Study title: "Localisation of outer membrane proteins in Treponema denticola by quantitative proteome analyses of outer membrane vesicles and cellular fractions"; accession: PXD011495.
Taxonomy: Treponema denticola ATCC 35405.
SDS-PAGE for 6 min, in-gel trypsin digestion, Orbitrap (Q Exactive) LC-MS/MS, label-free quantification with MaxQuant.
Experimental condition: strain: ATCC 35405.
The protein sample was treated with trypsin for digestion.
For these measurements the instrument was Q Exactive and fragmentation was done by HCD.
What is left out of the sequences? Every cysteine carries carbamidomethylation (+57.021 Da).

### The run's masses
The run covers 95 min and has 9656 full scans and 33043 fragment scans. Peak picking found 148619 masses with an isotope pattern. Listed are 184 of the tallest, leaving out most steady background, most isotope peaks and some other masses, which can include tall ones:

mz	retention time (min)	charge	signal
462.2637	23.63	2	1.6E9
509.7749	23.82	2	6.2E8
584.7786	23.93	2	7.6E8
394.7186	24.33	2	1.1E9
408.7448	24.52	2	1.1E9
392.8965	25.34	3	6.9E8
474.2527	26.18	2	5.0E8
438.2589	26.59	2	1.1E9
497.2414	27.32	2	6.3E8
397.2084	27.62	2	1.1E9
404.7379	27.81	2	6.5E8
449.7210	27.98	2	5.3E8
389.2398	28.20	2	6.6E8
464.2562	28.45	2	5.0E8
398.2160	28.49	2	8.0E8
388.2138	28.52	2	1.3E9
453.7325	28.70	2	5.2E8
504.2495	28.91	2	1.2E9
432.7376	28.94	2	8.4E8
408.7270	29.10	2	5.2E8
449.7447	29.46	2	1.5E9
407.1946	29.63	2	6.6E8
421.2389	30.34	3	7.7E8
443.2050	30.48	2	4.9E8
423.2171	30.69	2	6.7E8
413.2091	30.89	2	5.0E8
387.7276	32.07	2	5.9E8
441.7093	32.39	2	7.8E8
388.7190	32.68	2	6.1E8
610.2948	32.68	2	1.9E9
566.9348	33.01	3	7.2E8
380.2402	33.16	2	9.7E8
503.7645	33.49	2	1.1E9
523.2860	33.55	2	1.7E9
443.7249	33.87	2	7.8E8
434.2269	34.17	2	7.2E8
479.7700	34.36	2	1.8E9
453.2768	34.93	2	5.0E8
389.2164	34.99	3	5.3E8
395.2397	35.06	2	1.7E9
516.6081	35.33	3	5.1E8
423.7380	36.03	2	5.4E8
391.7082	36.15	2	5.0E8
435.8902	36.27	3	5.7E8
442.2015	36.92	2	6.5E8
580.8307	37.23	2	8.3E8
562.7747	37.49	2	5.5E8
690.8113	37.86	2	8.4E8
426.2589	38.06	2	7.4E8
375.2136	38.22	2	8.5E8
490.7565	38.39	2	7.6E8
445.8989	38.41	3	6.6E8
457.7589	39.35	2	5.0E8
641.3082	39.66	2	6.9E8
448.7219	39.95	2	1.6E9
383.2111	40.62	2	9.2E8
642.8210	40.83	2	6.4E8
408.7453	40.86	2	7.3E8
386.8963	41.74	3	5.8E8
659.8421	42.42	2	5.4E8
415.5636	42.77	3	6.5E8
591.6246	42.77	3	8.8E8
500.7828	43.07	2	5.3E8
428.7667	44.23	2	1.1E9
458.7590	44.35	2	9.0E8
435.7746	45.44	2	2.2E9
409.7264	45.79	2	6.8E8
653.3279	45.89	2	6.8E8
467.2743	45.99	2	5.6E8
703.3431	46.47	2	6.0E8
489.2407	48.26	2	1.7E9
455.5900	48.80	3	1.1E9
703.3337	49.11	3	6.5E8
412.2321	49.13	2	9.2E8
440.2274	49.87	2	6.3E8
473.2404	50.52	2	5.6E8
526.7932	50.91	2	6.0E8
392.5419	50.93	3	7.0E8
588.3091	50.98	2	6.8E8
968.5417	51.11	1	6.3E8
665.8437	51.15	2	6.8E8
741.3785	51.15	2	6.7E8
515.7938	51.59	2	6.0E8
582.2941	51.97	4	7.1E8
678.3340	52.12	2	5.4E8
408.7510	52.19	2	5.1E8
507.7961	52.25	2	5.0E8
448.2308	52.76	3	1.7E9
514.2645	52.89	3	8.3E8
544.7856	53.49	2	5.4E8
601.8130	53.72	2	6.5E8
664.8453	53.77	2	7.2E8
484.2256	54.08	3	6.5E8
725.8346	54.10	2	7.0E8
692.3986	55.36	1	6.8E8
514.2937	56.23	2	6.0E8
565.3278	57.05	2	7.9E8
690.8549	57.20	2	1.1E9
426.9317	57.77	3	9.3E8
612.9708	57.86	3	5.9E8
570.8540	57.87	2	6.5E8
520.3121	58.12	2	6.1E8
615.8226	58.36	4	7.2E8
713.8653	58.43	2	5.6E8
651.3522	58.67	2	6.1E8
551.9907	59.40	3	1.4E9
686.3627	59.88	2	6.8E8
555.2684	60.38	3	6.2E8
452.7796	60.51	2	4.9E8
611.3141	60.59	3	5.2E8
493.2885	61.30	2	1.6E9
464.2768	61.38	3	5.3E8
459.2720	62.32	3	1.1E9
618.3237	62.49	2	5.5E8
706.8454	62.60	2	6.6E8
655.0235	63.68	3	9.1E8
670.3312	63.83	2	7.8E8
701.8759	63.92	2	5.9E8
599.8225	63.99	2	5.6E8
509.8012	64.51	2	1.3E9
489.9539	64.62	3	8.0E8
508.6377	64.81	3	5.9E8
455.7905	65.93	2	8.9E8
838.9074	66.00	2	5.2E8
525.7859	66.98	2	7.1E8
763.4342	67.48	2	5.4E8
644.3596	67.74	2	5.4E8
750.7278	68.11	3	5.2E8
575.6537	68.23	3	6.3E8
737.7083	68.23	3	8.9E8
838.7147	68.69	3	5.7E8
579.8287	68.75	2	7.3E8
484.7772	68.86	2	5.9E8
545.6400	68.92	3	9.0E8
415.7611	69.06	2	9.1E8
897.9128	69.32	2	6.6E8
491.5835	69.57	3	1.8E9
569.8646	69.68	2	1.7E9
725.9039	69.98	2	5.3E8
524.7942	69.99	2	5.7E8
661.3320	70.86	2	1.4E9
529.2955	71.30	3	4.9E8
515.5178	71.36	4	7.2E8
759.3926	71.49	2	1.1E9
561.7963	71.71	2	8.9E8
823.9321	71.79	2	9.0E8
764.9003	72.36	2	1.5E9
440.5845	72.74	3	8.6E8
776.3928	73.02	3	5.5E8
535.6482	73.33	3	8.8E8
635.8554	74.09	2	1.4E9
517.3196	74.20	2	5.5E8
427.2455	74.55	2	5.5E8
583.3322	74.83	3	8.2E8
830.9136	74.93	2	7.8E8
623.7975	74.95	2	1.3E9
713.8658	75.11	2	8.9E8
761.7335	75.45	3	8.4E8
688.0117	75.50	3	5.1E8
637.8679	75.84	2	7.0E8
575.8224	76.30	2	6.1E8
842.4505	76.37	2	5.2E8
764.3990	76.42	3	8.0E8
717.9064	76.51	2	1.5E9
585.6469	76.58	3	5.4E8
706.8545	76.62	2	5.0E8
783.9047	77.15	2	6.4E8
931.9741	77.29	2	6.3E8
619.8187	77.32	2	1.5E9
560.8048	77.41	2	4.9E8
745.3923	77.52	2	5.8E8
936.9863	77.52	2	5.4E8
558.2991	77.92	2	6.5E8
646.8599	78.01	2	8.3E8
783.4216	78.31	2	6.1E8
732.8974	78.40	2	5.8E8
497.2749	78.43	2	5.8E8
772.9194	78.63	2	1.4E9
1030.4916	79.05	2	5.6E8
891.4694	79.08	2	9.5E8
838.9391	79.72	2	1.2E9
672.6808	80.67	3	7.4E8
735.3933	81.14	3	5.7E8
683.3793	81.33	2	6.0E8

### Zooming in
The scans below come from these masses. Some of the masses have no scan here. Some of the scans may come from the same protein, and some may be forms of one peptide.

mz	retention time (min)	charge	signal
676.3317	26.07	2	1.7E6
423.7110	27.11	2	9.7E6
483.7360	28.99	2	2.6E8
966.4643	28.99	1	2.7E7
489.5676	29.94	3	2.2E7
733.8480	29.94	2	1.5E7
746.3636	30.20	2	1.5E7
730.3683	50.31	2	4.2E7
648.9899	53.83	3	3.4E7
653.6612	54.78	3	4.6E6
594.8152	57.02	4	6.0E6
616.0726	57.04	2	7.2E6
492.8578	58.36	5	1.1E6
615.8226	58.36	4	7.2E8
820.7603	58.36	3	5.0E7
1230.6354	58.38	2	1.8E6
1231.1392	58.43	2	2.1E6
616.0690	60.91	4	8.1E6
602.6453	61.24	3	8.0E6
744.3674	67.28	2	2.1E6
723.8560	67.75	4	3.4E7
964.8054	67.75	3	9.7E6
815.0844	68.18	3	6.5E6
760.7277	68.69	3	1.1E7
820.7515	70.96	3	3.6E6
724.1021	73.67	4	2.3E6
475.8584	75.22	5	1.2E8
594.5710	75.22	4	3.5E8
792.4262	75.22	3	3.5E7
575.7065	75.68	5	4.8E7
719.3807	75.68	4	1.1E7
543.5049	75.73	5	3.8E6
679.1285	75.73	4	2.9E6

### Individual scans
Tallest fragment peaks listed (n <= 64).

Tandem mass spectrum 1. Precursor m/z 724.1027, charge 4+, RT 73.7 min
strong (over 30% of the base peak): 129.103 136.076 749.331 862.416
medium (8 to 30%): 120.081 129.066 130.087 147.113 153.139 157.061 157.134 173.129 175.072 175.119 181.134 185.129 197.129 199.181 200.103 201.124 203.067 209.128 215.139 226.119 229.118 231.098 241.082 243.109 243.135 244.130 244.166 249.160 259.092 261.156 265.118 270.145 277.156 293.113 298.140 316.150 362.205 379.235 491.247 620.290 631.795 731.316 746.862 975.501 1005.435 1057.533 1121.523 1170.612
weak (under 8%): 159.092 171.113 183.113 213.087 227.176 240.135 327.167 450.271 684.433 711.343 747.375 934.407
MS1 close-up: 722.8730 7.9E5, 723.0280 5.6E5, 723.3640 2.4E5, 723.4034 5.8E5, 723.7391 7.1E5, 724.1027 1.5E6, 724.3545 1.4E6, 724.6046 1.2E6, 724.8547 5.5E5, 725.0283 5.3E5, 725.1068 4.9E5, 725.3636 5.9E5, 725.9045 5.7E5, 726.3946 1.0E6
Explained peaks: 147.113 (y1), 261.156 (y2), 362.205 (y3), 491.247 (y4), 620.290 (y5), 749.331 (y6), 862.416 (y7), 975.501 (y8), 203.067 (b2), 316.150 (b3), 129.103 (y1-H2O), 130.087 (y1-NH3), 244.130 (y2-NH3), 731.316 (y6-H2O), 298.140 (b3-H2O), 175.072 (a2), 136.076 (Imm-Y)
Peptide call: N(+0.98)SLAQDYRDQQKEVNQLIEEETNK (0.90)
Source protein: Cytoplasmic filament protein A (cfpA, Q73PF7)

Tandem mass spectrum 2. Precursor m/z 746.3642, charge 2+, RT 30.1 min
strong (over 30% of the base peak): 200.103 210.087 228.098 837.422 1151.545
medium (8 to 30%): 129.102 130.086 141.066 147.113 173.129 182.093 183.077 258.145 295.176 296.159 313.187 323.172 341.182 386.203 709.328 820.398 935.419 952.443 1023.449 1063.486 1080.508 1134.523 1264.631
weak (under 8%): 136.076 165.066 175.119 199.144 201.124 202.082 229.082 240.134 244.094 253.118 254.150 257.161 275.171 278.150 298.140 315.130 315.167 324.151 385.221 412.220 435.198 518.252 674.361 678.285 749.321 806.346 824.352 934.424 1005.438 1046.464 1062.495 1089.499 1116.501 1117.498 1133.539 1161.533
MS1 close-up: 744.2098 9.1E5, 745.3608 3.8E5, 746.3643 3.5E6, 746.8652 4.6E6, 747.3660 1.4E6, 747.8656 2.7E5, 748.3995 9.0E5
Explained peaks: 147.113 (y1), 275.171 (y2), 674.361 (y5), 837.422 (y6), 952.443 (y7), 1080.508 (y8), 1151.545 (y9), 1264.631 (y10), 141.066 (b1), 228.098 (b2), 341.182 (b3), 412.220 (b4), 1089.499 (b9), 129.102 (y1-H2O), 130.086 (y1-NH3), 257.161 (y2-H2O), 258.145 (y2-NH3), 385.221 (y3-H2O), 386.203 (y3-NH3), 820.398 (y6-NH3), 935.419 (y7-NH3), 1062.495 (y8-H2O), 1063.486 (y8-NH3), 1133.539 (y9-H2O), 1134.523 (y9-NH3), 210.087 (b2-H2O), 323.172 (b3-H2O), 200.103 (a2), 313.187 (a3), 173.129 (int SL-CO), 201.124 (int SL), 244.094 (int QD), 315.130 (int AQD), 435.198 (int DYR), 136.076 (Imm-Y)
Peptide call: (+26.02)-NSLAQDYRDQQK (0.90)
Source protein: Cytoplasmic filament protein A (cfpA, Q73PF7)

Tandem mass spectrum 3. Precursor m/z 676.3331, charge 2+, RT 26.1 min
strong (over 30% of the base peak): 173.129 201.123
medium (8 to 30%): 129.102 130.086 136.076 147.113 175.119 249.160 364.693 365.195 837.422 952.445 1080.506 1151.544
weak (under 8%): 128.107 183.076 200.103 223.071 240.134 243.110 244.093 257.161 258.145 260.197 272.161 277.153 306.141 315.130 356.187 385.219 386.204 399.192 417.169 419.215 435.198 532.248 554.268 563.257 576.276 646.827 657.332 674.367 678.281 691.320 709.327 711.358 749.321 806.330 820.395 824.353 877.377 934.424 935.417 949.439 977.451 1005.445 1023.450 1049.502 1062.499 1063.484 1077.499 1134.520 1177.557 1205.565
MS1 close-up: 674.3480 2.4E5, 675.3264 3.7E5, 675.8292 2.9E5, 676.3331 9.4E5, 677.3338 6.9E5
Relative to scan 2, the neutral mass is about 140.06 Da lighter. The peaks in common include that scan's y1, y6, y7, y8 and y9. Moved by the same mass: scan 2's b3 to 201.123 (b2 here), b4 to 272.161 (b3 here), b9 to 949.439 (b8 here).
Explained peaks: 147.113 (y1), 837.422 (y6), 419.215 (y6^2), 952.445 (y7), 1080.506 (y8), 1151.544 (y9), 576.276 (y9^2), 201.123 (b2), 272.161 (b3), 949.439 (b8), 1077.499 (b9), 1205.565 (b10), 129.102 (y1-H2O), 130.086 (y1-NH3), 257.161 (y2-H2O), 258.145 (y2-NH3), 385.219 (y3-H2O), 386.204 (y3-NH3), 657.332 (y5-NH3), 820.395 (y6-NH3), 935.417 (y7-NH3), 1062.499 (y8-H2O), 1063.484 (y8-NH3), 532.248 (y8-NH3^2), 1134.520 (y9-NH3), 173.129 (a2), 1049.502 (a9), 1177.557 (a10), 200.103 (int AQ), 244.093 (int QD), 315.130 (int AQD), 435.198 (int DYR), 563.257 (int QDYR), 136.076 (Imm-Y)
Peptide call: SLAQDYRDQQK (0.99)
Source protein: Cytoplasmic filament protein A (cfpA, Q73PF7)

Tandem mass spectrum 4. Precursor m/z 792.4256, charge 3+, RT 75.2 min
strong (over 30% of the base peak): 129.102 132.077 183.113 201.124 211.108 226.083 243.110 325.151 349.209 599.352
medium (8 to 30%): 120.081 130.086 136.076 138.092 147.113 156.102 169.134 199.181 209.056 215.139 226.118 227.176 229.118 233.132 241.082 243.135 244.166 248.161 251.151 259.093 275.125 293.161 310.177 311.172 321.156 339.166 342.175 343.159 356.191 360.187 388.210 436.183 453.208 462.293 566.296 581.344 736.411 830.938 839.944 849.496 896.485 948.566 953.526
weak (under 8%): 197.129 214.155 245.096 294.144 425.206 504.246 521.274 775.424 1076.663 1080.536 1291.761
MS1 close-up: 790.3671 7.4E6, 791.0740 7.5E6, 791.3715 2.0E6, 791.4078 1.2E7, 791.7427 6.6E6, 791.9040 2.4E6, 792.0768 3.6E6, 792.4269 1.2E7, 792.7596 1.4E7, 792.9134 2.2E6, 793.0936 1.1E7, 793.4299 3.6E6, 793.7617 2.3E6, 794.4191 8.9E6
Explained peaks: 147.113 (y1), 248.161 (y2), 349.209 (y3), 462.293 (y4), 599.352 (y5), 736.411 (y6), 849.496 (y7), 948.566 (y8), 1076.663 (y9), 1291.761 (y11), 775.424 (y13^2), 839.944 (y14^2), 896.485 (y15^2), 229.118 (b2), 343.159 (b3), 129.102 (y1-H2O), 130.086 (y1-NH3), 581.344 (y5-H2O), 830.938 (y14-H2O^2), 211.108 (b2-H2O), 325.151 (b3-H2O), 453.208 (b4-H2O), 566.296 (b5-H2O), 201.124 (a2), 197.129 (int LT-H2O), 199.181 (int LI-CO), 215.139 (int LT), 227.176 (int LI), 241.082 (int EE-H2O), 243.110 (int NQ), 243.135 (int IE), 251.151 (int LH), 259.093 (int EE), 275.125 (int HH), 356.191 (int NQL), 388.210 (int LHH)
Peptide call: EVNQLIEEETNKVLHHLTTK (0.99)
Source protein: Cytoplasmic filament protein A (cfpA, Q73PF7)

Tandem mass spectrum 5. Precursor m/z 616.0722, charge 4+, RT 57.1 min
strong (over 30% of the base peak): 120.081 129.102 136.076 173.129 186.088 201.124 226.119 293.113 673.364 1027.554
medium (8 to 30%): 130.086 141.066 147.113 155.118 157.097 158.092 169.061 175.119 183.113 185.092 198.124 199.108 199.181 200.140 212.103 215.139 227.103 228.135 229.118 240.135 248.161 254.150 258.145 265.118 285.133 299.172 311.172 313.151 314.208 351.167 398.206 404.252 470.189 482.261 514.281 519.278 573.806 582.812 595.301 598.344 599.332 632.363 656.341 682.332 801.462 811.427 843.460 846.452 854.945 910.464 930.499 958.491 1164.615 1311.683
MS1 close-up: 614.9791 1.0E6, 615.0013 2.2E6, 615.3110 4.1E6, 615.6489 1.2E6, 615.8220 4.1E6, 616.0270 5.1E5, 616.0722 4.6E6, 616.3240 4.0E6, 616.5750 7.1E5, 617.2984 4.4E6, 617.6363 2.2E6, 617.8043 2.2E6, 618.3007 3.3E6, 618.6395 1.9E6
Explained peaks: 175.119 (y1), 673.364 (y7), 801.462 (y8), 930.499 (y9), 1027.554 (y10), 514.281 (y10^2), 1164.615 (y11), 582.812 (y11^2), 1311.683 (y12), 656.341 (y12^2), 811.427 (y15^2), 854.945 (y16^2), 186.088 (b2), 299.172 (b3), 573.806 (y11-H2O^2), 910.464 (y17-NH3^2), 958.491 (y18-H2O^2), 169.061 (b2-NH3), 158.092 (a2), 228.135 (int AVG), 240.135 (int SAV-H2O), 258.145 (int SAV), 311.172 (int PNV), 313.151 (int PQS), 398.206 (int SPNV), 595.301 (int PNVFH), 120.081 (Imm-F)
Peptide call: ANLDLPQSPNVFHPEKPSAVGSR isolated at M+1 (0.98)
Source protein: Cytoplasmic filament protein A (cfpA, Q73PF7)

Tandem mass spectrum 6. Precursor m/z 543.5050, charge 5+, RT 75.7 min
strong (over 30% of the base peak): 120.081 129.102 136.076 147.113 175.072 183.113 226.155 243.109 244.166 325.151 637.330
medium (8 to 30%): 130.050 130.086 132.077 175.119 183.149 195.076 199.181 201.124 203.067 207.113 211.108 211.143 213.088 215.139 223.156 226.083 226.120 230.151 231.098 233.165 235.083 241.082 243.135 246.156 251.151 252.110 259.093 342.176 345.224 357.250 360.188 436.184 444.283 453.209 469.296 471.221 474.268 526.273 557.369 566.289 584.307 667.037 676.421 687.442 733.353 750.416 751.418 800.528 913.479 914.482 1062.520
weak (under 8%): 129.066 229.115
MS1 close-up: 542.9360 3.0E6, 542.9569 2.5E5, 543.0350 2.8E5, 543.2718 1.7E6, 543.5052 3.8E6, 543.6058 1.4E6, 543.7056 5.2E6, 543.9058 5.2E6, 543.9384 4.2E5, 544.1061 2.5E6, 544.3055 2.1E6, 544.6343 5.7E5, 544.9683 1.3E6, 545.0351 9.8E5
Against scan 4, the neutral mass is about 338.23 Da heavier. Recurring here: that scan's y1. Moved by the same mass: scan 4's y3 to 687.442 (y6 here), y4 to 800.528 (y7 here).
Explained peaks: 147.113 (y1), 244.166 (y2), 357.250 (y3), 687.442 (y6), 800.528 (y7), 469.296 (y8^2), 471.221 (b4), 584.307 (b5), 129.102 (y1-H2O), 130.086 (y1-NH3), 226.155 (y2-H2O), 211.108 (b2-H2O), 325.151 (b3-H2O), 453.209 (b4-H2O), 566.289 (b5-H2O), 201.124 (a2), 342.176 (int VNQ), 444.283 (int LTTK)
Peptide call: EVNQLIEEETNKVLHHLTTKLPK (0.90)
Source protein: Cytoplasmic filament protein A (cfpA, Q73PF7)
Probable co-eluting peptide: DSFLNHYIYEVAR, 3+, precursor 542.94. Ions: 175.119 (y1), 203.067 (b2), 246.156 (y2), 345.224 (y3), 474.268 (y4), 637.330 (y5), 750.416 (y6), 913.479 (y7)

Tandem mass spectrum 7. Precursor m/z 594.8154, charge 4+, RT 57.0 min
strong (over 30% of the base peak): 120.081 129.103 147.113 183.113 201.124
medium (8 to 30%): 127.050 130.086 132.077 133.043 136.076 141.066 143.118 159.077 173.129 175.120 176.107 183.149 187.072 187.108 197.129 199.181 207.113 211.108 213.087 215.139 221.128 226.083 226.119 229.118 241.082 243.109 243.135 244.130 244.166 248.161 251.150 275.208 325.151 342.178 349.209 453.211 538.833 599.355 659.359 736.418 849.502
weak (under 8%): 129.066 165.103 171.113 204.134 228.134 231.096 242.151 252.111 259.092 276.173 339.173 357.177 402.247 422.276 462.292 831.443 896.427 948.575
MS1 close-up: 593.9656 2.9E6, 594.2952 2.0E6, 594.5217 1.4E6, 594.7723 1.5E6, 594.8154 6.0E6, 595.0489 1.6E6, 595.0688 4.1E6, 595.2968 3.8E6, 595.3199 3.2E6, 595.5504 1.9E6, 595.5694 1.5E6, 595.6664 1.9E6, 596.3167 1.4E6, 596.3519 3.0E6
Against scan 4, the neutral mass is about 0.98 Da heavier. Recurring here: scan 4's y1, y2, y3, y4, y5, y6, y7 and y8.
Explained peaks: 147.113 (y1), 248.161 (y2), 349.209 (y3), 462.292 (y4), 599.355 (y5), 736.418 (y6), 849.502 (y7), 948.575 (y8), 538.833 (y9^2), 229.118 (b2), 129.103 (y1-H2O), 130.086 (y1-NH3), 831.443 (y14-H2O^2), 211.108 (b2-H2O), 325.151 (b3-H2O), 453.211 (b4-H2O), 201.124 (a2), 342.178 (int VNQ)
Peptide call: EVNQLIEEETN(+0.98)KVLHHLTTK (0.85)
Source protein: Cytoplasmic filament protein A (cfpA, Q73PF7)

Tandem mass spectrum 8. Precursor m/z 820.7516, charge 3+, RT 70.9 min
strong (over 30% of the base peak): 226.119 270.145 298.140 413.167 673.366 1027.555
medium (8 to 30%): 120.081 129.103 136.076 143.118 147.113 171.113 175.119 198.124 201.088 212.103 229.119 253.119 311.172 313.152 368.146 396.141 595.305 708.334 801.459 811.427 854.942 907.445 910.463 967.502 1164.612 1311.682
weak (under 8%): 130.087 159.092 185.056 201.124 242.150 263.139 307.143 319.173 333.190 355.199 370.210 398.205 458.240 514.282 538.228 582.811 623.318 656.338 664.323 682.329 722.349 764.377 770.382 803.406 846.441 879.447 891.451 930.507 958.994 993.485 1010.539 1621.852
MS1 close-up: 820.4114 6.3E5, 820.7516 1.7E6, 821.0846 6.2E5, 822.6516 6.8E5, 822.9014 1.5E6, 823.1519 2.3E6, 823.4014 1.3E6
Explained peaks: 175.119 (y1), 319.173 (y3), 673.366 (y7), 801.459 (y8), 930.507 (y9), 1027.555 (y10), 514.282 (y10^2), 1164.612 (y11), 582.811 (y11^2), 1311.682 (y12), 656.338 (y12^2), 1621.852 (y15), 811.427 (y15^2), 854.942 (y16^2), 967.502 (y18^2), 1010.539 (y10-NH3), 910.463 (y17-NH3^2), 958.994 (y18-NH3^2), 311.172 (int PNV), 313.152 (int PQS), 355.199 (int PEK), 398.205 (int SPNV), 458.240 (int PNVF), 623.318 (int PQSPNV), 120.081 (Imm-F)
Peptide call: ANLDLPQSPNVFHPEKPSAVGSR (0.90)
Source protein: Cytoplasmic filament protein A (cfpA, Q73PF7)

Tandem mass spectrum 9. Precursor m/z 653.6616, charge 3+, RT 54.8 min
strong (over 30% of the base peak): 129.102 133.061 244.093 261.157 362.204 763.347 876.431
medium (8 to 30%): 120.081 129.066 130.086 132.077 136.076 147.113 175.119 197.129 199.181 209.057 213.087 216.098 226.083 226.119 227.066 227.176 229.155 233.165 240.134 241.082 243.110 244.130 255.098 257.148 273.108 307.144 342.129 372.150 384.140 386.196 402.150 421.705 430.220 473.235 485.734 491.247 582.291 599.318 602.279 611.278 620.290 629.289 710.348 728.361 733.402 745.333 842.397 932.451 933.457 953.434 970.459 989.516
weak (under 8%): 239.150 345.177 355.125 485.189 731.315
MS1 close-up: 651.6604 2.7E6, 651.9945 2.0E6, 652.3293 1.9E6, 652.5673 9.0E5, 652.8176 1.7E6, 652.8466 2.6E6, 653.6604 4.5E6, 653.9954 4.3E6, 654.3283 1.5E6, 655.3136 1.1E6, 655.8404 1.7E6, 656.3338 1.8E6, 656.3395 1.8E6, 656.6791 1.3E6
Relative to scan 1, this peptide measures about 934.42 Da lighter. The peaks in common include scan 1's y1, y2, y3, y4 and y5.
Explained peaks: 147.113 (y1), 261.157 (y2), 362.204 (y3), 491.247 (y4), 620.290 (y5), 763.347 (y6), 876.431 (y7), 989.516 (y8), 244.093 (b2), 372.150 (b3), 629.289 (b5), 728.361 (b6), 842.397 (b7), 421.705 (b7^2), 970.459 (b8), 485.734 (b8^2), 129.102 (y1-H2O), 130.086 (y1-NH3), 244.130 (y2-NH3), 345.177 (y3-NH3), 473.235 (y4-H2O), 602.279 (y5-H2O), 745.333 (y6-H2O), 226.083 (b2-H2O), 227.066 (b2-NH3), 355.125 (b3-NH3), 611.278 (b5-H2O), 710.348 (b6-H2O), 953.434 (b8-NH3), 216.098 (a2), 199.181 (int LI-CO), 227.176 (int LI), 229.155 (int IE(+14.02)-CO), 243.110 (int NQ), 255.098 (int E(+14.02)E-H2O), 257.148 (int IE(+14.02)), 273.108 (int E(+14.02)E), 384.140 (int E(+14.02)EE-H2O), 402.150 (int E(+14.02)EE)
Peptide call: DQQKEVNQLIE(+14.02)EETNK (0.90)
Source protein: Cytoplasmic filament protein A (cfpA, Q73PF7)

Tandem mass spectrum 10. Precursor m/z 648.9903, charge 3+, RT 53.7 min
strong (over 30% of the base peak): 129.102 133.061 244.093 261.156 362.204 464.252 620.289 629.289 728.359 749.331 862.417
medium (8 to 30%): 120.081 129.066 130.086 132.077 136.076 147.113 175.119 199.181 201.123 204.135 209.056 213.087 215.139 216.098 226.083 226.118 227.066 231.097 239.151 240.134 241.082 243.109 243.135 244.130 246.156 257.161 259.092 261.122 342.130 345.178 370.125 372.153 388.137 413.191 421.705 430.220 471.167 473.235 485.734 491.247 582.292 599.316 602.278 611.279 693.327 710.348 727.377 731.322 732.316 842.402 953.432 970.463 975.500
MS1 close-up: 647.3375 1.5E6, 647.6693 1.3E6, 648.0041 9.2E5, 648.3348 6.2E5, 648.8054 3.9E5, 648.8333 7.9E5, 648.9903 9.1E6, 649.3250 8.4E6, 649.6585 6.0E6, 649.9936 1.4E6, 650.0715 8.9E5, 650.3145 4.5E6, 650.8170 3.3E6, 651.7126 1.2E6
Against scan 9, this peptide measures about 14.01 Da lighter. Shared peaks include that scan's b7^2, b8, b8^2, y1, y2, y3, y4 and y5. Moved by the same mass: scan 9's y6 to 749.331, y7 to 862.417, y8 to 975.500.
Explained peaks: 147.113 (y1), 261.156 (y2), 362.204 (y3), 491.247 (y4), 620.289 (y5), 749.331 (y6), 862.417 (y7), 975.500 (y8), 244.093 (b2), 372.153 (b3), 629.289 (b5), 728.359 (b6), 842.402 (b7), 421.705 (b7^2), 970.463 (b8), 485.734 (b8^2), 129.102 (y1-H2O), 130.086 (y1-NH3), 244.130 (y2-NH3), 345.178 (y3-NH3), 473.235 (y4-H2O), 602.278 (y5-H2O), 731.322 (y6-H2O), 226.083 (b2-H2O), 227.066 (b2-NH3), 611.279 (b5-H2O), 710.348 (b6-H2O), 413.191 (b7-NH3^2), 953.432 (b8-NH3), 216.098 (a2), 213.087 (int ET-H2O), 215.139 (int IE-CO), 231.097 (int ET), 241.082 (int EE-H2O), 243.109 (int NQ), 243.135 (int IE), 257.161 (int QK), 259.092 (int EE), 370.125 (int EEE-H2O), 388.137 (int EEE)
Peptide call: DQQKEVNQLIEEETNK (0.99)
Source protein: Cytoplasmic filament protein A (cfpA, Q73PF7)

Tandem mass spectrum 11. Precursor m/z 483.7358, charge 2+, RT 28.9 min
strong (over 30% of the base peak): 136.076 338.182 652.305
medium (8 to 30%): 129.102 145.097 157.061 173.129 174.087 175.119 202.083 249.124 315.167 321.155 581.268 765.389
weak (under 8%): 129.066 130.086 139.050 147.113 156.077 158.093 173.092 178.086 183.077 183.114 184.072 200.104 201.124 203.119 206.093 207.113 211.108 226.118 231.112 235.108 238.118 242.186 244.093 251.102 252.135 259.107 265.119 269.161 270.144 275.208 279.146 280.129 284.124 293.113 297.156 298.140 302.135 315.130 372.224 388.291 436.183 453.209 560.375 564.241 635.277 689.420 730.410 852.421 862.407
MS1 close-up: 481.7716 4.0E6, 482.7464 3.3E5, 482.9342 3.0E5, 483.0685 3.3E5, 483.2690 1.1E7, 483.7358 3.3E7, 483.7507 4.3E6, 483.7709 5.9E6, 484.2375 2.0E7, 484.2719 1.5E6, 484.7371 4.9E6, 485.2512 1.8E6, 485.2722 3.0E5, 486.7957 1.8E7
Explained peaks: 175.119 (y1), 338.182 (y2), 453.209 (y3), 581.268 (y4), 652.305 (y5), 765.389 (y6), 852.421 (y7), 202.083 (b2), 315.167 (b3), 158.093 (y1-NH3), 321.155 (y2-NH3), 436.183 (y3-NH3), 564.241 (y4-NH3), 635.277 (y5-NH3), 184.072 (b2-H2O), 297.156 (b3-H2O), 298.140 (b3-NH3), 174.087 (a2), 173.129 (int SL-CO), 183.114 (int SL-H2O), 200.104 (int AQ), 201.124 (int SL), 244.093 (int QD), 315.130 (int AQD), 136.076 (Imm-Y)
Peptide call: NSLAQDYR (0.99)
Source protein: Cytoplasmic filament protein A (cfpA, Q73PF7)

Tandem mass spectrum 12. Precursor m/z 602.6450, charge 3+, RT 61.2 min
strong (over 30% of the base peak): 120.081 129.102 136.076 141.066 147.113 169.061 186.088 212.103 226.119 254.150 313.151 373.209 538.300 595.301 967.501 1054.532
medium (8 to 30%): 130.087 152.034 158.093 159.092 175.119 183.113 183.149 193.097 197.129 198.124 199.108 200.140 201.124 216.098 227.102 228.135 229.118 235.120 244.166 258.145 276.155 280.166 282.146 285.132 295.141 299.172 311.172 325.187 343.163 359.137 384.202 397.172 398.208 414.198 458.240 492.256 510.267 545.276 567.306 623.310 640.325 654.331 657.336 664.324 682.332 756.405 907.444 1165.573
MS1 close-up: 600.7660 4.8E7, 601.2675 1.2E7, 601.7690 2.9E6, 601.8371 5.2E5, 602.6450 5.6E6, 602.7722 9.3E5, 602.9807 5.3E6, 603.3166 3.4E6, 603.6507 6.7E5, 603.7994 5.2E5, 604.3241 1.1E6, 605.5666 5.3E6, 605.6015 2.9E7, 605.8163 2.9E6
Explained peaks: 147.113 (y1), 276.155 (y2), 373.209 (y3), 510.267 (y4), 657.336 (y5), 756.405 (y6), 967.501 (y8), 1054.532 (y9), 640.325 (y11^2), 186.088 (b2), 299.172 (b3), 414.198 (b4), 129.102 (y1-H2O), 130.087 (y1-NH3), 258.145 (y2-H2O), 492.256 (y4-H2O), 1165.573 (y10-NH3), 169.061 (b2-NH3), 282.146 (b3-NH3), 397.172 (b4-NH3), 158.093 (a2), 198.124 (int PQ-CO), 199.108 (int PE-CO), 200.140 (int NL-CO), 201.124 (int LD-CO), 212.103 (int PN), 216.098 (int QS), 226.119 (int PQ), 227.102 (int PE), 228.135 (int NL), 229.118 (int LD), 235.120 (int HP), 295.141 (int PQS-H2O), 311.172 (int PNV), 313.151 (int PQS), 343.163 (int NLD), 384.202 (int VFH), 458.240 (int PNVF), 595.301 (int PNVFH), 120.081 (Imm-F)
Peptide call: ANLDLPQSPNVFHPEK (0.99)
Source protein: Cytoplasmic filament protein A (cfpA, Q73PF7)

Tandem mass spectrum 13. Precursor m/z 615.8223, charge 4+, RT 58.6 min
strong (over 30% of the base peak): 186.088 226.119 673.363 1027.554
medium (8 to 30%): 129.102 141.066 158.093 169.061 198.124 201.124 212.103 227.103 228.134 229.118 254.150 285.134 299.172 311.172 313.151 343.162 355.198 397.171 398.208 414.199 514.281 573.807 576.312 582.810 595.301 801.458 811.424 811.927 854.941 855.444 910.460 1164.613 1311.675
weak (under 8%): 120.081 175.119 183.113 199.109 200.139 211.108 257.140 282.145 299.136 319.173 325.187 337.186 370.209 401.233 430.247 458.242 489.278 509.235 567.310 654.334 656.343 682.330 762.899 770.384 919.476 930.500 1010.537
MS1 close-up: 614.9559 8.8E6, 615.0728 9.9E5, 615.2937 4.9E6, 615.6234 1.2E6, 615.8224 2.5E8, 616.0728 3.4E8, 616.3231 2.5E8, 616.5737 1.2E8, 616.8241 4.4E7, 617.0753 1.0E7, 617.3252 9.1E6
The same neutral mass as scan 8, in a different charge state, but 12 min earlier. Shared peaks include that scan's y10, y10^2, y11, y11^2, y12, y12^2, y15^2 and y16^2.
Explained peaks: 175.119 (y1), 319.173 (y3), 489.278 (y5), 576.312 (y6), 673.363 (y7), 337.186 (y7^2), 801.458 (y8), 401.233 (y8^2), 930.500 (y9), 1027.554 (y10), 514.281 (y10^2), 1164.613 (y11), 582.810 (y11^2), 1311.675 (y12), 656.343 (y12^2), 762.899 (y14^2), 811.424 (y15^2), 854.941 (y16^2), 186.088 (b2), 299.172 (b3), 414.199 (b4), 573.807 (y11-H2O^2), 910.460 (y17-NH3^2), 169.061 (b2-NH3), 282.145 (b3-NH3), 397.171 (b4-NH3), 158.093 (a2), 198.124 (int PQ-CO), 199.109 (int PE-CO), 200.139 (int NL-CO), 201.124 (int LD-CO), 212.103 (int PN), 226.119 (int PQ), 227.103 (int PE), 228.134 (int NL), 229.118 (int LD), 257.140 (int FH-CO), 285.134 (int FH), 299.136 (int SPN), 311.172 (int PNV), 313.151 (int PQS), 343.162 (int NLD), 355.198 (int PEK), 458.242 (int PNVF), 595.301 (int PNVFH), 120.081 (Imm-F), 811.927 (y15^2 iso1), 855.444 (y16^2 iso1)
Peptide call: ANLDLPQSPNVFHPEKPSAVGSR (0.99)
Source protein: Cytoplasmic filament protein A (cfpA, Q73PF7)

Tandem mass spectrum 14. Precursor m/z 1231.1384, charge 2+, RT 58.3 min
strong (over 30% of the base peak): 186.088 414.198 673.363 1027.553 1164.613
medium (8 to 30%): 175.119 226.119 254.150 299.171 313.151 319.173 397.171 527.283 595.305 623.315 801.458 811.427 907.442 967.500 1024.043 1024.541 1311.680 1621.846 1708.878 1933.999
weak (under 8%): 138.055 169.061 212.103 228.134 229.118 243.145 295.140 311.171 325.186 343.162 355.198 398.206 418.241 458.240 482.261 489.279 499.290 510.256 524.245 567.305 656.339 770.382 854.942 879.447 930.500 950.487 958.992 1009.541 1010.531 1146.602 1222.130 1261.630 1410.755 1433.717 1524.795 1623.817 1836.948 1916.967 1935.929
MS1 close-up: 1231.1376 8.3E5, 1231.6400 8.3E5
Explained peaks: 175.119 (y1), 319.173 (y3), 418.241 (y4), 489.279 (y5), 673.363 (y7), 801.458 (y8), 930.500 (y9), 1027.553 (y10), 1164.613 (y11), 1311.680 (y12), 656.339 (y12^2), 1410.755 (y13), 1524.795 (y14), 1621.846 (y15), 811.427 (y15^2), 1708.878 (y16), 854.942 (y16^2), 1836.948 (y17), 1933.999 (y18), 967.500 (y18^2), 1024.043 (y19^2), 186.088 (b2), 299.171 (b3), 414.198 (b4), 527.283 (b5), 1433.717 (b13), 1009.541 (y10-H2O), 1010.531 (y10-NH3), 1146.602 (y11-H2O), 1916.967 (y18-NH3), 958.992 (y18-NH3^2), 169.061 (b2-NH3), 397.171 (b4-NH3), 510.256 (b5-NH3), 499.290 (a5), 1222.130 (precursor-NH3^2), 212.103 (int PN), 226.119 (int PQ), 228.134 (int NL), 229.118 (int LD), 295.140 (int PQS-H2O), 311.171 (int PNV), 313.151 (int PQS), 343.162 (int NLD), 355.198 (int PEK), 398.206 (int SPNV), 458.240 (int PNVF), 524.245 (int PQSPN), 623.315 (int PQSPNV), 1024.541 (y19^2 iso1)
Peptide call: ANLDLPQSPNVFHPEKPSAVGSR isolated at M+1 (0.99)
Source protein: Cytoplasmic filament protein A (cfpA, Q73PF7)

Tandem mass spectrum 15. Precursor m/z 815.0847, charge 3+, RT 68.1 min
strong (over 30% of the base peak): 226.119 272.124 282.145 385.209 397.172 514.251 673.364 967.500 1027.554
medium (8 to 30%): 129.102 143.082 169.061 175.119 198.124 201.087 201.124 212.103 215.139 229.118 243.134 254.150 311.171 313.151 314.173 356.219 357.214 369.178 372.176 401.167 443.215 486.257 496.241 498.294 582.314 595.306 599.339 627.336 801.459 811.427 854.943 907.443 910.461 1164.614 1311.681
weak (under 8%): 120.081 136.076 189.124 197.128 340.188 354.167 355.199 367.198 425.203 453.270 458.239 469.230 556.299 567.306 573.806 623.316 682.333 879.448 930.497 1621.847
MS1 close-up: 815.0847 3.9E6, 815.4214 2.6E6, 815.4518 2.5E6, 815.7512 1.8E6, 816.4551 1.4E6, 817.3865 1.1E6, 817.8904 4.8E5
Against scan 8, this peptide measures about 17.00 Da lighter. Shared peaks include that scan's y9, y10, y11, y12, y15, y15^2, y16^2 and y18^2.
Explained peaks: 175.119 (y1), 673.364 (y7), 801.459 (y8), 930.497 (y9), 1027.554 (y10), 1164.614 (y11), 1311.681 (y12), 1621.847 (y15), 811.427 (y15^2), 854.943 (y16^2), 967.500 (y18^2), 169.061 (b2), 282.145 (b3), 397.172 (b4), 573.806 (y11-H2O^2), 910.461 (y17-NH3^2), 254.150 (a3), 369.178 (a4), 198.124 (int PQ-CO), 201.124 (int LD-CO), 212.103 (int PN), 226.119 (int PQ), 229.118 (int LD), 311.171 (int PNV), 313.151 (int PQS), 355.199 (int PEK), 458.239 (int PNVF), 623.316 (int PQSPNV), 120.081 (Imm-F)
Peptide call: AN(-17.03)LDLPQSPNVFHPEKPSAVGSR (0.70)
Source protein: Cytoplasmic filament protein A (cfpA, Q73PF7), if the peptide is right

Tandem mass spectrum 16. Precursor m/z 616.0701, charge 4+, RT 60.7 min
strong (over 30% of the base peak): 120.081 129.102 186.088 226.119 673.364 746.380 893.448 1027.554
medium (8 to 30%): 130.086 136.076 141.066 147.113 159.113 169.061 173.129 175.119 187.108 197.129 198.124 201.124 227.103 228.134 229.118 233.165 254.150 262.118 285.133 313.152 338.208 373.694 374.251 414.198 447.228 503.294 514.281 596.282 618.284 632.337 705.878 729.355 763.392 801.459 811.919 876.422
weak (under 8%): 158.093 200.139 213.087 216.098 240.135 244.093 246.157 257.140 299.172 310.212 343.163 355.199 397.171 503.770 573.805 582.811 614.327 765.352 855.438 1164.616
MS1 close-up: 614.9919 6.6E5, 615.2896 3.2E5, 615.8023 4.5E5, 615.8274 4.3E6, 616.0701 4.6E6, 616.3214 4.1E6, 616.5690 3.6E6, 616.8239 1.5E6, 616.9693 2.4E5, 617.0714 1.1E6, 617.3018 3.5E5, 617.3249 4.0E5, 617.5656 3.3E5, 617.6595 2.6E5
Relative to scan 13, this peptide measures about 0.99 Da heavier. The peaks in common include scan 13's b4, y1, y7, y8, y10, y10^2, y11 and y11^2. Moved by the same mass, divided by the ion's charge: scan 13's y14^2 to 763.392, y15^2 to 811.919, y16^2 to 855.438.
Explained peaks: 175.119 (y1), 673.364 (y7), 801.459 (y8), 1027.554 (y10), 514.281 (y10^2), 1164.616 (y11), 582.811 (y11^2), 705.878 (y13^2), 763.392 (y14^2), 811.919 (y15^2), 855.438 (y16^2), 186.088 (b2), 299.172 (b3), 414.198 (b4), 573.805 (y11-H2O^2), 169.061 (b2-NH3), 397.171 (b4-NH3), 158.093 (a2), 228.134 (int AVG), 313.152 (int PQS), 343.163 (int NLD), 355.199 (int PEK), 596.282 (int PN(+0.98)VFH), 120.081 (Imm-F)
Peptide call: ANLDLPQSPN(+0.98)VFHPEKPSAVGSR (0.98)
Source protein: Cytoplasmic filament protein A (cfpA, Q73PF7)

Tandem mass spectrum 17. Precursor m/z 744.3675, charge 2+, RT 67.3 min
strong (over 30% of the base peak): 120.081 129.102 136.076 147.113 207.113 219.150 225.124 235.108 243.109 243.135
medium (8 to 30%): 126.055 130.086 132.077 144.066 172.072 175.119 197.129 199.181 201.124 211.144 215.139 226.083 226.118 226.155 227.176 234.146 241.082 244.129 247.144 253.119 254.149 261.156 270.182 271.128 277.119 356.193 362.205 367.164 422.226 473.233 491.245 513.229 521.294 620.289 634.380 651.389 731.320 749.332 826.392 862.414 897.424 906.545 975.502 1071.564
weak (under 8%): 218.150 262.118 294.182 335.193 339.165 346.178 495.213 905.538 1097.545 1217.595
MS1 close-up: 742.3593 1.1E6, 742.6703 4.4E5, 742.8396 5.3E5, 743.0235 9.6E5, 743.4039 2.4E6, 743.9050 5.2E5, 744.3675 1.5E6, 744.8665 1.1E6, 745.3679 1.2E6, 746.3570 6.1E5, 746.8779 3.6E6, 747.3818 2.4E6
Relative to scan 10, the neutral mass is about 457.23 Da lighter. The peaks in common include scan 10's y1, y2, y3, y4, y5, y6, y7 and y8. Moved by the same mass: scan 10's b6 to 271.128 (b2 here), b8 to 513.229 (b4 here).
Explained peaks: 147.113 (y1), 261.156 (y2), 362.205 (y3), 491.245 (y4), 620.289 (y5), 749.332 (y6), 862.414 (y7), 975.502 (y8), 1217.595 (y10), 271.128 (b2), 513.229 (b4), 129.102 (y1-H2O), 130.086 (y1-NH3), 244.129 (y2-NH3), 473.233 (y4-H2O), 731.320 (y6-H2O), 253.119 (b2-H2O), 367.164 (b3-H2O), 495.213 (b4-H2O), 144.066 (a1), 243.135 (a2), 356.193 (int NQL)
Peptide call: (+42.01)-EVNQLIEEETNK (0.75)
Source protein: Cytoplasmic filament protein A (cfpA, Q73PF7), if the peptide is right

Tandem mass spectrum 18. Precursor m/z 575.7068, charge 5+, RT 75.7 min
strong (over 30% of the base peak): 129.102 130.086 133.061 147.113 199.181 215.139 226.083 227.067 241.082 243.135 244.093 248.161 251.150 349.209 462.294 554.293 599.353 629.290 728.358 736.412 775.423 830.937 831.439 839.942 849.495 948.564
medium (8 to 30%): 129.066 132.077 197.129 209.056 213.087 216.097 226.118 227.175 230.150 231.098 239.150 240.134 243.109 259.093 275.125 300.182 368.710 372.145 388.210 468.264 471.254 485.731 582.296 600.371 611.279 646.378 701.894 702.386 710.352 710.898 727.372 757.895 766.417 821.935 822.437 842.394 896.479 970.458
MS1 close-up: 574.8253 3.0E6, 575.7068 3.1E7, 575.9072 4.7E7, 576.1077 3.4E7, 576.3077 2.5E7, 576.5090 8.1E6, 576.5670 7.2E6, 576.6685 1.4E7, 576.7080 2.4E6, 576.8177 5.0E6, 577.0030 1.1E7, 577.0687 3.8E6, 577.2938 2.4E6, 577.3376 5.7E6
Against scan 4, this peptide measures about 499.24 Da heavier. Recurring here: scan 4's y4, y5, y6, y7, y8, y13^2, y14^2 and y15^2. Shifted by that mass: that scan's b2 to 728.358 (b6 here), b3 to 842.394 (b7 here).
Explained peaks: 147.113 (y1), 248.161 (y2), 349.209 (y3), 462.294 (y4), 599.353 (y5), 300.182 (y5^2), 736.412 (y6), 368.710 (y6^2), 849.495 (y7), 948.564 (y8), 646.378 (y11^2), 710.898 (y12^2), 775.423 (y13^2), 839.942 (y14^2), 896.479 (y15^2), 244.093 (b2), 629.290 (b5), 728.358 (b6), 842.394 (b7), 970.458 (b8), 485.731 (b8^2), 129.102 (y1-H2O), 130.086 (y1-NH3), 230.150 (y2-H2O), 701.894 (y12-H2O^2), 702.386 (y12-NH3^2), 766.417 (y13-H2O^2), 830.937 (y14-H2O^2), 226.083 (b2-H2O), 227.067 (b2-NH3), 611.279 (b5-H2O), 710.352 (b6-H2O), 216.097 (a2), 197.129 (int LT-H2O), 199.181 (int LI-CO), 213.087 (int ET-H2O), 215.139 (int LT), 227.175 (int LI), 231.098 (int ET), 241.082 (int EE-H2O), 243.109 (int NQ), 243.135 (int IE), 251.150 (int LH), 259.093 (int EE), 275.125 (int HH), 388.210 (int LHH), 471.254 (int KEVN), 831.439 (y14-H2O^2 iso1)
Peptide call: DQQKEVNQLIEEETNKVLHHLTTK (0.99)
Source protein: Cytoplasmic filament protein A (cfpA, Q73PF7)

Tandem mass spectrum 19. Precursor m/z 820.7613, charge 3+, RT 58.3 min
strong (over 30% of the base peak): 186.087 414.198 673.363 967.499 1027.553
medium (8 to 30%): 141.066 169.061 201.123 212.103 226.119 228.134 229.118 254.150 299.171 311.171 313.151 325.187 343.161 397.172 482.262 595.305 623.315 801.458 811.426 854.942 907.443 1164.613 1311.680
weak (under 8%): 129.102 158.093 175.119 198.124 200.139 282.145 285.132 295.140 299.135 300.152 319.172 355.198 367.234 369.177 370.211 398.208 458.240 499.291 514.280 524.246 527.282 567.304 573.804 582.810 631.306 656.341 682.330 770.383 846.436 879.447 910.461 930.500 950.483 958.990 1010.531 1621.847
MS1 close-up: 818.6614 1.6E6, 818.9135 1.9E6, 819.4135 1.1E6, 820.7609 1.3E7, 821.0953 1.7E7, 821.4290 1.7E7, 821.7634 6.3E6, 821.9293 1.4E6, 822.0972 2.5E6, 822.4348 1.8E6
Same neutral mass as scan 13, at another charge and at about the same time. Recurring here: that scan's y10, y10^2, y11, y11^2, y12, y12^2, y15^2 and y16^2.
Explained peaks: 175.119 (y1), 319.172 (y3), 673.363 (y7), 801.458 (y8), 930.500 (y9), 1027.553 (y10), 514.280 (y10^2), 1164.613 (y11), 582.810 (y11^2), 1311.680 (y12), 656.341 (y12^2), 1621.847 (y15), 811.426 (y15^2), 854.942 (y16^2), 967.499 (y18^2), 186.087 (b2), 299.171 (b3), 414.198 (b4), 527.282 (b5), 1010.531 (y10-NH3), 573.804 (y11-H2O^2), 846.436 (y16-NH3^2), 910.461 (y17-NH3^2), 958.990 (y18-NH3^2), 169.061 (b2-NH3), 282.145 (b3-NH3), 397.172 (b4-NH3), 158.093 (a2), 499.291 (a5), 198.124 (int PQ-CO), 200.139 (int NL-CO), 201.123 (int LD-CO), 212.103 (int PN), 226.119 (int PQ), 228.134 (int NL), 229.118 (int LD), 295.140 (int PQS-H2O), 299.135 (int SPN), 311.171 (int PNV), 313.151 (int PQS), 343.161 (int NLD), 355.198 (int PEK), 458.240 (int PNVF), 524.246 (int PQSPN), 623.315 (int PQSPNV)
Peptide call: ANLDLPQSPNVFHPEKPSAVGSR (0.99)
Source protein: Cytoplasmic filament protein A (cfpA, Q73PF7)

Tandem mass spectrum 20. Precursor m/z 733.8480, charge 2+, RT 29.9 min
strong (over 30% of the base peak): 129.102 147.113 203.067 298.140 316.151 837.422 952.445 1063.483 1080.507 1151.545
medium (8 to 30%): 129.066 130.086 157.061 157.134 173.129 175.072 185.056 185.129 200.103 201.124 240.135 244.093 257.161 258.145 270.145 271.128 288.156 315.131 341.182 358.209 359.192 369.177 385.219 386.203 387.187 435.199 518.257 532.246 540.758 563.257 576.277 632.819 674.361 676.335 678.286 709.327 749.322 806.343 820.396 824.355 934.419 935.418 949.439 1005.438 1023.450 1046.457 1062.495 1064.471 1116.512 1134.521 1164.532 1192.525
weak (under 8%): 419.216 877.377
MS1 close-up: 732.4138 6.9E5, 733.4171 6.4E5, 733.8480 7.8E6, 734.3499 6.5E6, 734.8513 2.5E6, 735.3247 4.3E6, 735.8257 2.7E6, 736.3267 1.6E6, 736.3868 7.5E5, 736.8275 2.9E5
Against scan 1, the neutral mass is about 1426.70 Da lighter. Recurring here: scan 1's b2, b3 and y1.
Explained peaks: 147.113 (y1), 518.257 (y4), 674.361 (y5), 837.422 (y6), 419.216 (y6^2), 952.445 (y7), 1080.507 (y8), 540.758 (y8^2), 1151.545 (y9), 576.277 (y9^2), 632.819 (y10^2), 676.335 (y11^2), 203.067 (b2), 316.151 (b3), 387.187 (b4), 949.439 (b8), 1064.471 (b9), 1192.525 (b10), 129.102 (y1-H2O), 130.086 (y1-NH3), 257.161 (y2-H2O), 258.145 (y2-NH3), 385.219 (y3-H2O), 386.203 (y3-NH3), 820.396 (y6-NH3), 935.418 (y7-NH3), 1062.495 (y8-H2O), 1063.483 (y8-NH3), 532.246 (y8-NH3^2), 1134.521 (y9-NH3), 185.056 (b2-H2O), 298.140 (b3-H2O), 369.177 (b4-H2O), 1046.457 (b9-H2O), 175.072 (a2), 288.156 (a3), 359.192 (a4), 1164.532 (a10), 157.134 (int LA-CO), 173.129 (int SL-CO), 185.129 (int LA), 200.103 (int AQ), 201.124 (int SL), 244.093 (int QD), 315.131 (int AQD), 435.199 (int DYR), 563.257 (int QDYR)
Peptide call: N(+0.98)SLAQDYRDQQK (0.99)
Source protein: Cytoplasmic filament protein A (cfpA, Q73PF7)

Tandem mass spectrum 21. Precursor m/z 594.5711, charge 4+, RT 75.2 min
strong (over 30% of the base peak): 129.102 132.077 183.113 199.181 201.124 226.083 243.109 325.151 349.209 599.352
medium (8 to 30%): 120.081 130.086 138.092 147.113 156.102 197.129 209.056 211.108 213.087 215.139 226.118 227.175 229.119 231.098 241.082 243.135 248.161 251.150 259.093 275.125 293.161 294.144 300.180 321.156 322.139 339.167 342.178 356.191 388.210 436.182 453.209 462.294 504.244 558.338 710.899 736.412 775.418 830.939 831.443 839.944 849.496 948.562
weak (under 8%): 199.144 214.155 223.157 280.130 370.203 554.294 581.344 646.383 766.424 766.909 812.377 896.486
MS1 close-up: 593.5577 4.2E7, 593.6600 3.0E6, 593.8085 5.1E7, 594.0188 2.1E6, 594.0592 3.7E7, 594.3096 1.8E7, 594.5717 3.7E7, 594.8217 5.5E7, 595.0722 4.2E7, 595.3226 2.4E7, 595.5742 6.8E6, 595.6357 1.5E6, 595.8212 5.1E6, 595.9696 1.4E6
Same neutral mass as scan 4, in a different charge state and at about the same time. Recurring here: that scan's y4, y5, y6, y7, y8, y13^2, y14^2 and y15^2.
Explained peaks: 147.113 (y1), 248.161 (y2), 349.209 (y3), 462.294 (y4), 599.352 (y5), 300.180 (y5^2), 736.412 (y6), 849.496 (y7), 948.562 (y8), 646.383 (y11^2), 710.899 (y12^2), 775.418 (y13^2), 839.944 (y14^2), 896.486 (y15^2), 229.119 (b2), 129.102 (y1-H2O), 130.086 (y1-NH3), 581.344 (y5-H2O), 766.424 (y13-H2O^2), 766.909 (y13-NH3^2), 830.939 (y14-H2O^2), 211.108 (b2-H2O), 325.151 (b3-H2O), 453.209 (b4-H2O), 201.124 (a2), 197.129 (int LT-H2O), 199.181 (int LI-CO), 213.087 (int ET-H2O), 215.139 (int LT), 223.157 (int LH-CO), 227.175 (int LI), 231.098 (int ET), 241.082 (int EE-H2O), 243.109 (int NQ), 243.135 (int IE), 251.150 (int LH), 259.093 (int EE), 275.125 (int HH), 342.178 (int VNQ), 356.191 (int NQL), 388.210 (int LHH), 831.443 (y14-H2O^2 iso1)
Peptide call: EVNQLIEEETNKVLHHLTTK (0.99)
Source protein: Cytoplasmic filament protein A (cfpA, Q73PF7)

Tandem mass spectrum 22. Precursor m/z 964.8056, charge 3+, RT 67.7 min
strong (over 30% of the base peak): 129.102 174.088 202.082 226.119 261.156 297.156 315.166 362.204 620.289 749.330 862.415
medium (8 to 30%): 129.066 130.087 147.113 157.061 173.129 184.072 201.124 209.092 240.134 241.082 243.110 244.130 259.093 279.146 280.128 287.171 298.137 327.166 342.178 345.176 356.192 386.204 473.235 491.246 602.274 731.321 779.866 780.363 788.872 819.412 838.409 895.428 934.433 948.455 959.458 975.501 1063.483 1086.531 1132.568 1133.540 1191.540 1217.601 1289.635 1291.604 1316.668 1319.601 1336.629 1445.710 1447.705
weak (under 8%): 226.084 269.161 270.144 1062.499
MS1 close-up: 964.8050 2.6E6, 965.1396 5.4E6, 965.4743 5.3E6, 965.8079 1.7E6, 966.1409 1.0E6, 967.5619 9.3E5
Relative to scan 1, the neutral mass is about 0.99 Da lighter. Shared peaks include scan 1's y1, y2, y3, y4, y5, y6, y7 and y8. Shifted by that mass: scan 1's b2 to 202.082, b3 to 315.166.
Explained peaks: 147.113 (y1), 261.156 (y2), 362.204 (y3), 491.246 (y4), 620.289 (y5), 749.330 (y6), 862.415 (y7), 975.501 (y8), 1217.601 (y10), 1316.668 (y11), 1445.710 (y12), 1132.568 (y18^2), 1289.635 (y21^2), 202.082 (b2), 315.166 (b3), 386.204 (b4), 948.455 (b8), 1063.483 (b9), 1191.540 (b10), 1319.601 (b11), 1447.705 (b12), 788.872 (b13^2), 838.409 (b14^2), 895.428 (b15^2), 959.458 (b16^2), 129.102 (y1-H2O), 130.087 (y1-NH3), 244.130 (y2-NH3), 345.176 (y3-NH3), 473.235 (y4-H2O), 602.274 (y5-H2O), 731.321 (y6-H2O), 1086.531 (y9-NH3), 184.072 (b2-H2O), 297.156 (b3-H2O), 298.137 (b3-NH3), 779.866 (b13-H2O^2), 780.363 (b13-NH3^2), 174.088 (a2), 287.171 (a3), 1291.604 (a11), 173.129 (int SL-CO), 201.124 (int SL), 241.082 (int EE-H2O), 243.110 (int NQ), 259.093 (int EE), 342.178 (int VNQ), 356.192 (int NQL)
Peptide call: NSLAQDYRDQQKEVNQLIEEETNK (0.99)
Source protein: Cytoplasmic filament protein A (cfpA, Q73PF7)

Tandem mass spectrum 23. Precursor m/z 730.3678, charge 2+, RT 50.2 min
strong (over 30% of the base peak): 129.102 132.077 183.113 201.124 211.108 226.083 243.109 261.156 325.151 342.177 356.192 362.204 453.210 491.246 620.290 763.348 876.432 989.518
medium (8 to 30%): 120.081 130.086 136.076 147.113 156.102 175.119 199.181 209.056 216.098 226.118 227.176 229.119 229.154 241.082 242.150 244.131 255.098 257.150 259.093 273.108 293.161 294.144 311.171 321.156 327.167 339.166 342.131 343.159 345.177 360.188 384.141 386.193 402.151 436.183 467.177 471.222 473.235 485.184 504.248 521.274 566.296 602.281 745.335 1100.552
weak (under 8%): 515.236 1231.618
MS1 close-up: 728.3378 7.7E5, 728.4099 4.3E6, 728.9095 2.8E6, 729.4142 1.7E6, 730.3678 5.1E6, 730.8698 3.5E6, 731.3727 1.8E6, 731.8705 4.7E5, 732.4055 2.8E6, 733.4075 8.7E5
Compared with scan 9, the neutral mass is about 499.24 Da lighter. Recurring here: that scan's y1, y2, y3, y4, y5, y6, y7 and y8. Shifted by that mass: that scan's b6 to 229.119 (b2 here), b7 to 343.159 (b3 here), b8 to 471.222 (b4 here).
Explained peaks: 147.113 (y1), 261.156 (y2), 362.204 (y3), 491.246 (y4), 620.290 (y5), 763.348 (y6), 876.432 (y7), 989.518 (y8), 1231.618 (y10), 229.119 (b2), 343.159 (b3), 471.222 (b4), 129.102 (y1-H2O), 130.086 (y1-NH3), 244.131 (y2-NH3), 345.177 (y3-NH3), 473.235 (y4-H2O), 602.281 (y5-H2O), 745.335 (y6-H2O), 1100.552 (y9-NH3), 211.108 (b2-H2O), 325.151 (b3-H2O), 453.210 (b4-H2O), 566.296 (b5-H2O), 201.124 (a2), 199.181 (int LI-CO), 216.098 (int TN), 227.176 (int LI), 229.154 (int IE(+14.02)-CO), 241.082 (int EE-H2O), 242.150 (int QL), 243.109 (int NQ), 255.098 (int E(+14.02)E-H2O), 257.150 (int IE(+14.02)), 259.093 (int EE), 273.108 (int E(+14.02)E), 342.177 (int VNQ), 356.192 (int NQL), 384.141 (int E(+14.02)EE-H2O), 386.193 (int IE(+14.02)E), 402.151 (int E(+14.02)EE), 515.236 (int IE(+14.02)EE)
Peptide call: EVNQLIE(+14.02)EETNK (0.90)
Source protein: Cytoplasmic filament protein A (cfpA, Q73PF7)

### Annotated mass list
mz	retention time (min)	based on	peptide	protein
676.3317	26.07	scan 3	SLAQDYRDQQK	cfpA
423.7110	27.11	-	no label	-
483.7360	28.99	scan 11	NSLAQDYR	cfpA
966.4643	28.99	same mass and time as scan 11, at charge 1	NSLAQDYR	cfpA
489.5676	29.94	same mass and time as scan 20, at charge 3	N(+0.98)SLAQDYRDQQK	cfpA
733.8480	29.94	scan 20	N(+0.98)SLAQDYRDQQK	cfpA
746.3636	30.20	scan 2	(+26.02)-NSLAQDYRDQQK	cfpA
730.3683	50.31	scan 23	EVNQLIE(+14.02)EETNK	cfpA
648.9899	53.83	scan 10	DQQKEVNQLIEEETNK	cfpA
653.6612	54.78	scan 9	DQQKEVNQLIE(+14.02)EETNK	cfpA
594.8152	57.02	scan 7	EVNQLIEEETN(+0.98)KVLHHLTTK	cfpA
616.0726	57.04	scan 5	ANLDLPQSPNVFHPEKPSAVGSR isolated at M+1	cfpA
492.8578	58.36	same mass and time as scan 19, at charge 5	ANLDLPQSPNVFHPEKPSAVGSR	cfpA
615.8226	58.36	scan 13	ANLDLPQSPNVFHPEKPSAVGSR	cfpA
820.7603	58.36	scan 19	ANLDLPQSPNVFHPEKPSAVGSR	cfpA
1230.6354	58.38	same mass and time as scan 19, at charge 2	ANLDLPQSPNVFHPEKPSAVGSR	cfpA
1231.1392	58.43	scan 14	ANLDLPQSPNVFHPEKPSAVGSR isolated at M+1	cfpA
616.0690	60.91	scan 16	ANLDLPQSPN(+0.98)VFHPEKPSAVGSR	cfpA
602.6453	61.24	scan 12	ANLDLPQSPNVFHPEK	cfpA
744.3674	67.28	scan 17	(+42.01)-EVNQLIEEETNK (uncertain)	cfpA, if the peptide is right
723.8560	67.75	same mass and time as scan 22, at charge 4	NSLAQDYRDQQKEVNQLIEEETNK	cfpA
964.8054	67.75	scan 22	NSLAQDYRDQQKEVNQLIEEETNK	cfpA
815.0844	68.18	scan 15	AN(-17.03)LDLPQSPNVFHPEKPSAVGSR (uncertain)	cfpA, if the peptide is right
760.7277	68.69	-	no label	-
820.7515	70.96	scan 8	ANLDLPQSPNVFHPEKPSAVGSR	cfpA
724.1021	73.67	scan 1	N(+0.98)SLAQDYRDQQKEVNQLIEEETNK	cfpA
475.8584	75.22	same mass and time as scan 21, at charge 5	EVNQLIEEETNKVLHHLTTK	cfpA
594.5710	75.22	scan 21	EVNQLIEEETNKVLHHLTTK	cfpA
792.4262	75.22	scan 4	EVNQLIEEETNKVLHHLTTK	cfpA
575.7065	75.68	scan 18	DQQKEVNQLIEEETNKVLHHLTTK	cfpA
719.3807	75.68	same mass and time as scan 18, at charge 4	DQQKEVNQLIEEETNKVLHHLTTK	cfpA
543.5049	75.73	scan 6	EVNQLIEEETNKVLHHLTTKLPK	cfpA
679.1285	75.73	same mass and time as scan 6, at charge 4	EVNQLIEEETNKVLHHLTTKLPK	cfpA

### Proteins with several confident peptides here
- Scans 1, 2, 3, 4, 5, 6, 7, 8, 9, 10, 11, 12, 13, 14, 16, 18, 19, 20, 21, 22 and 23: 11 peptides of Cytoplasmic filament protein A (cfpA, Q73PF7). These scans cover residues 2-59 of its 682 residues. Scans 15 and 17 may belong here too.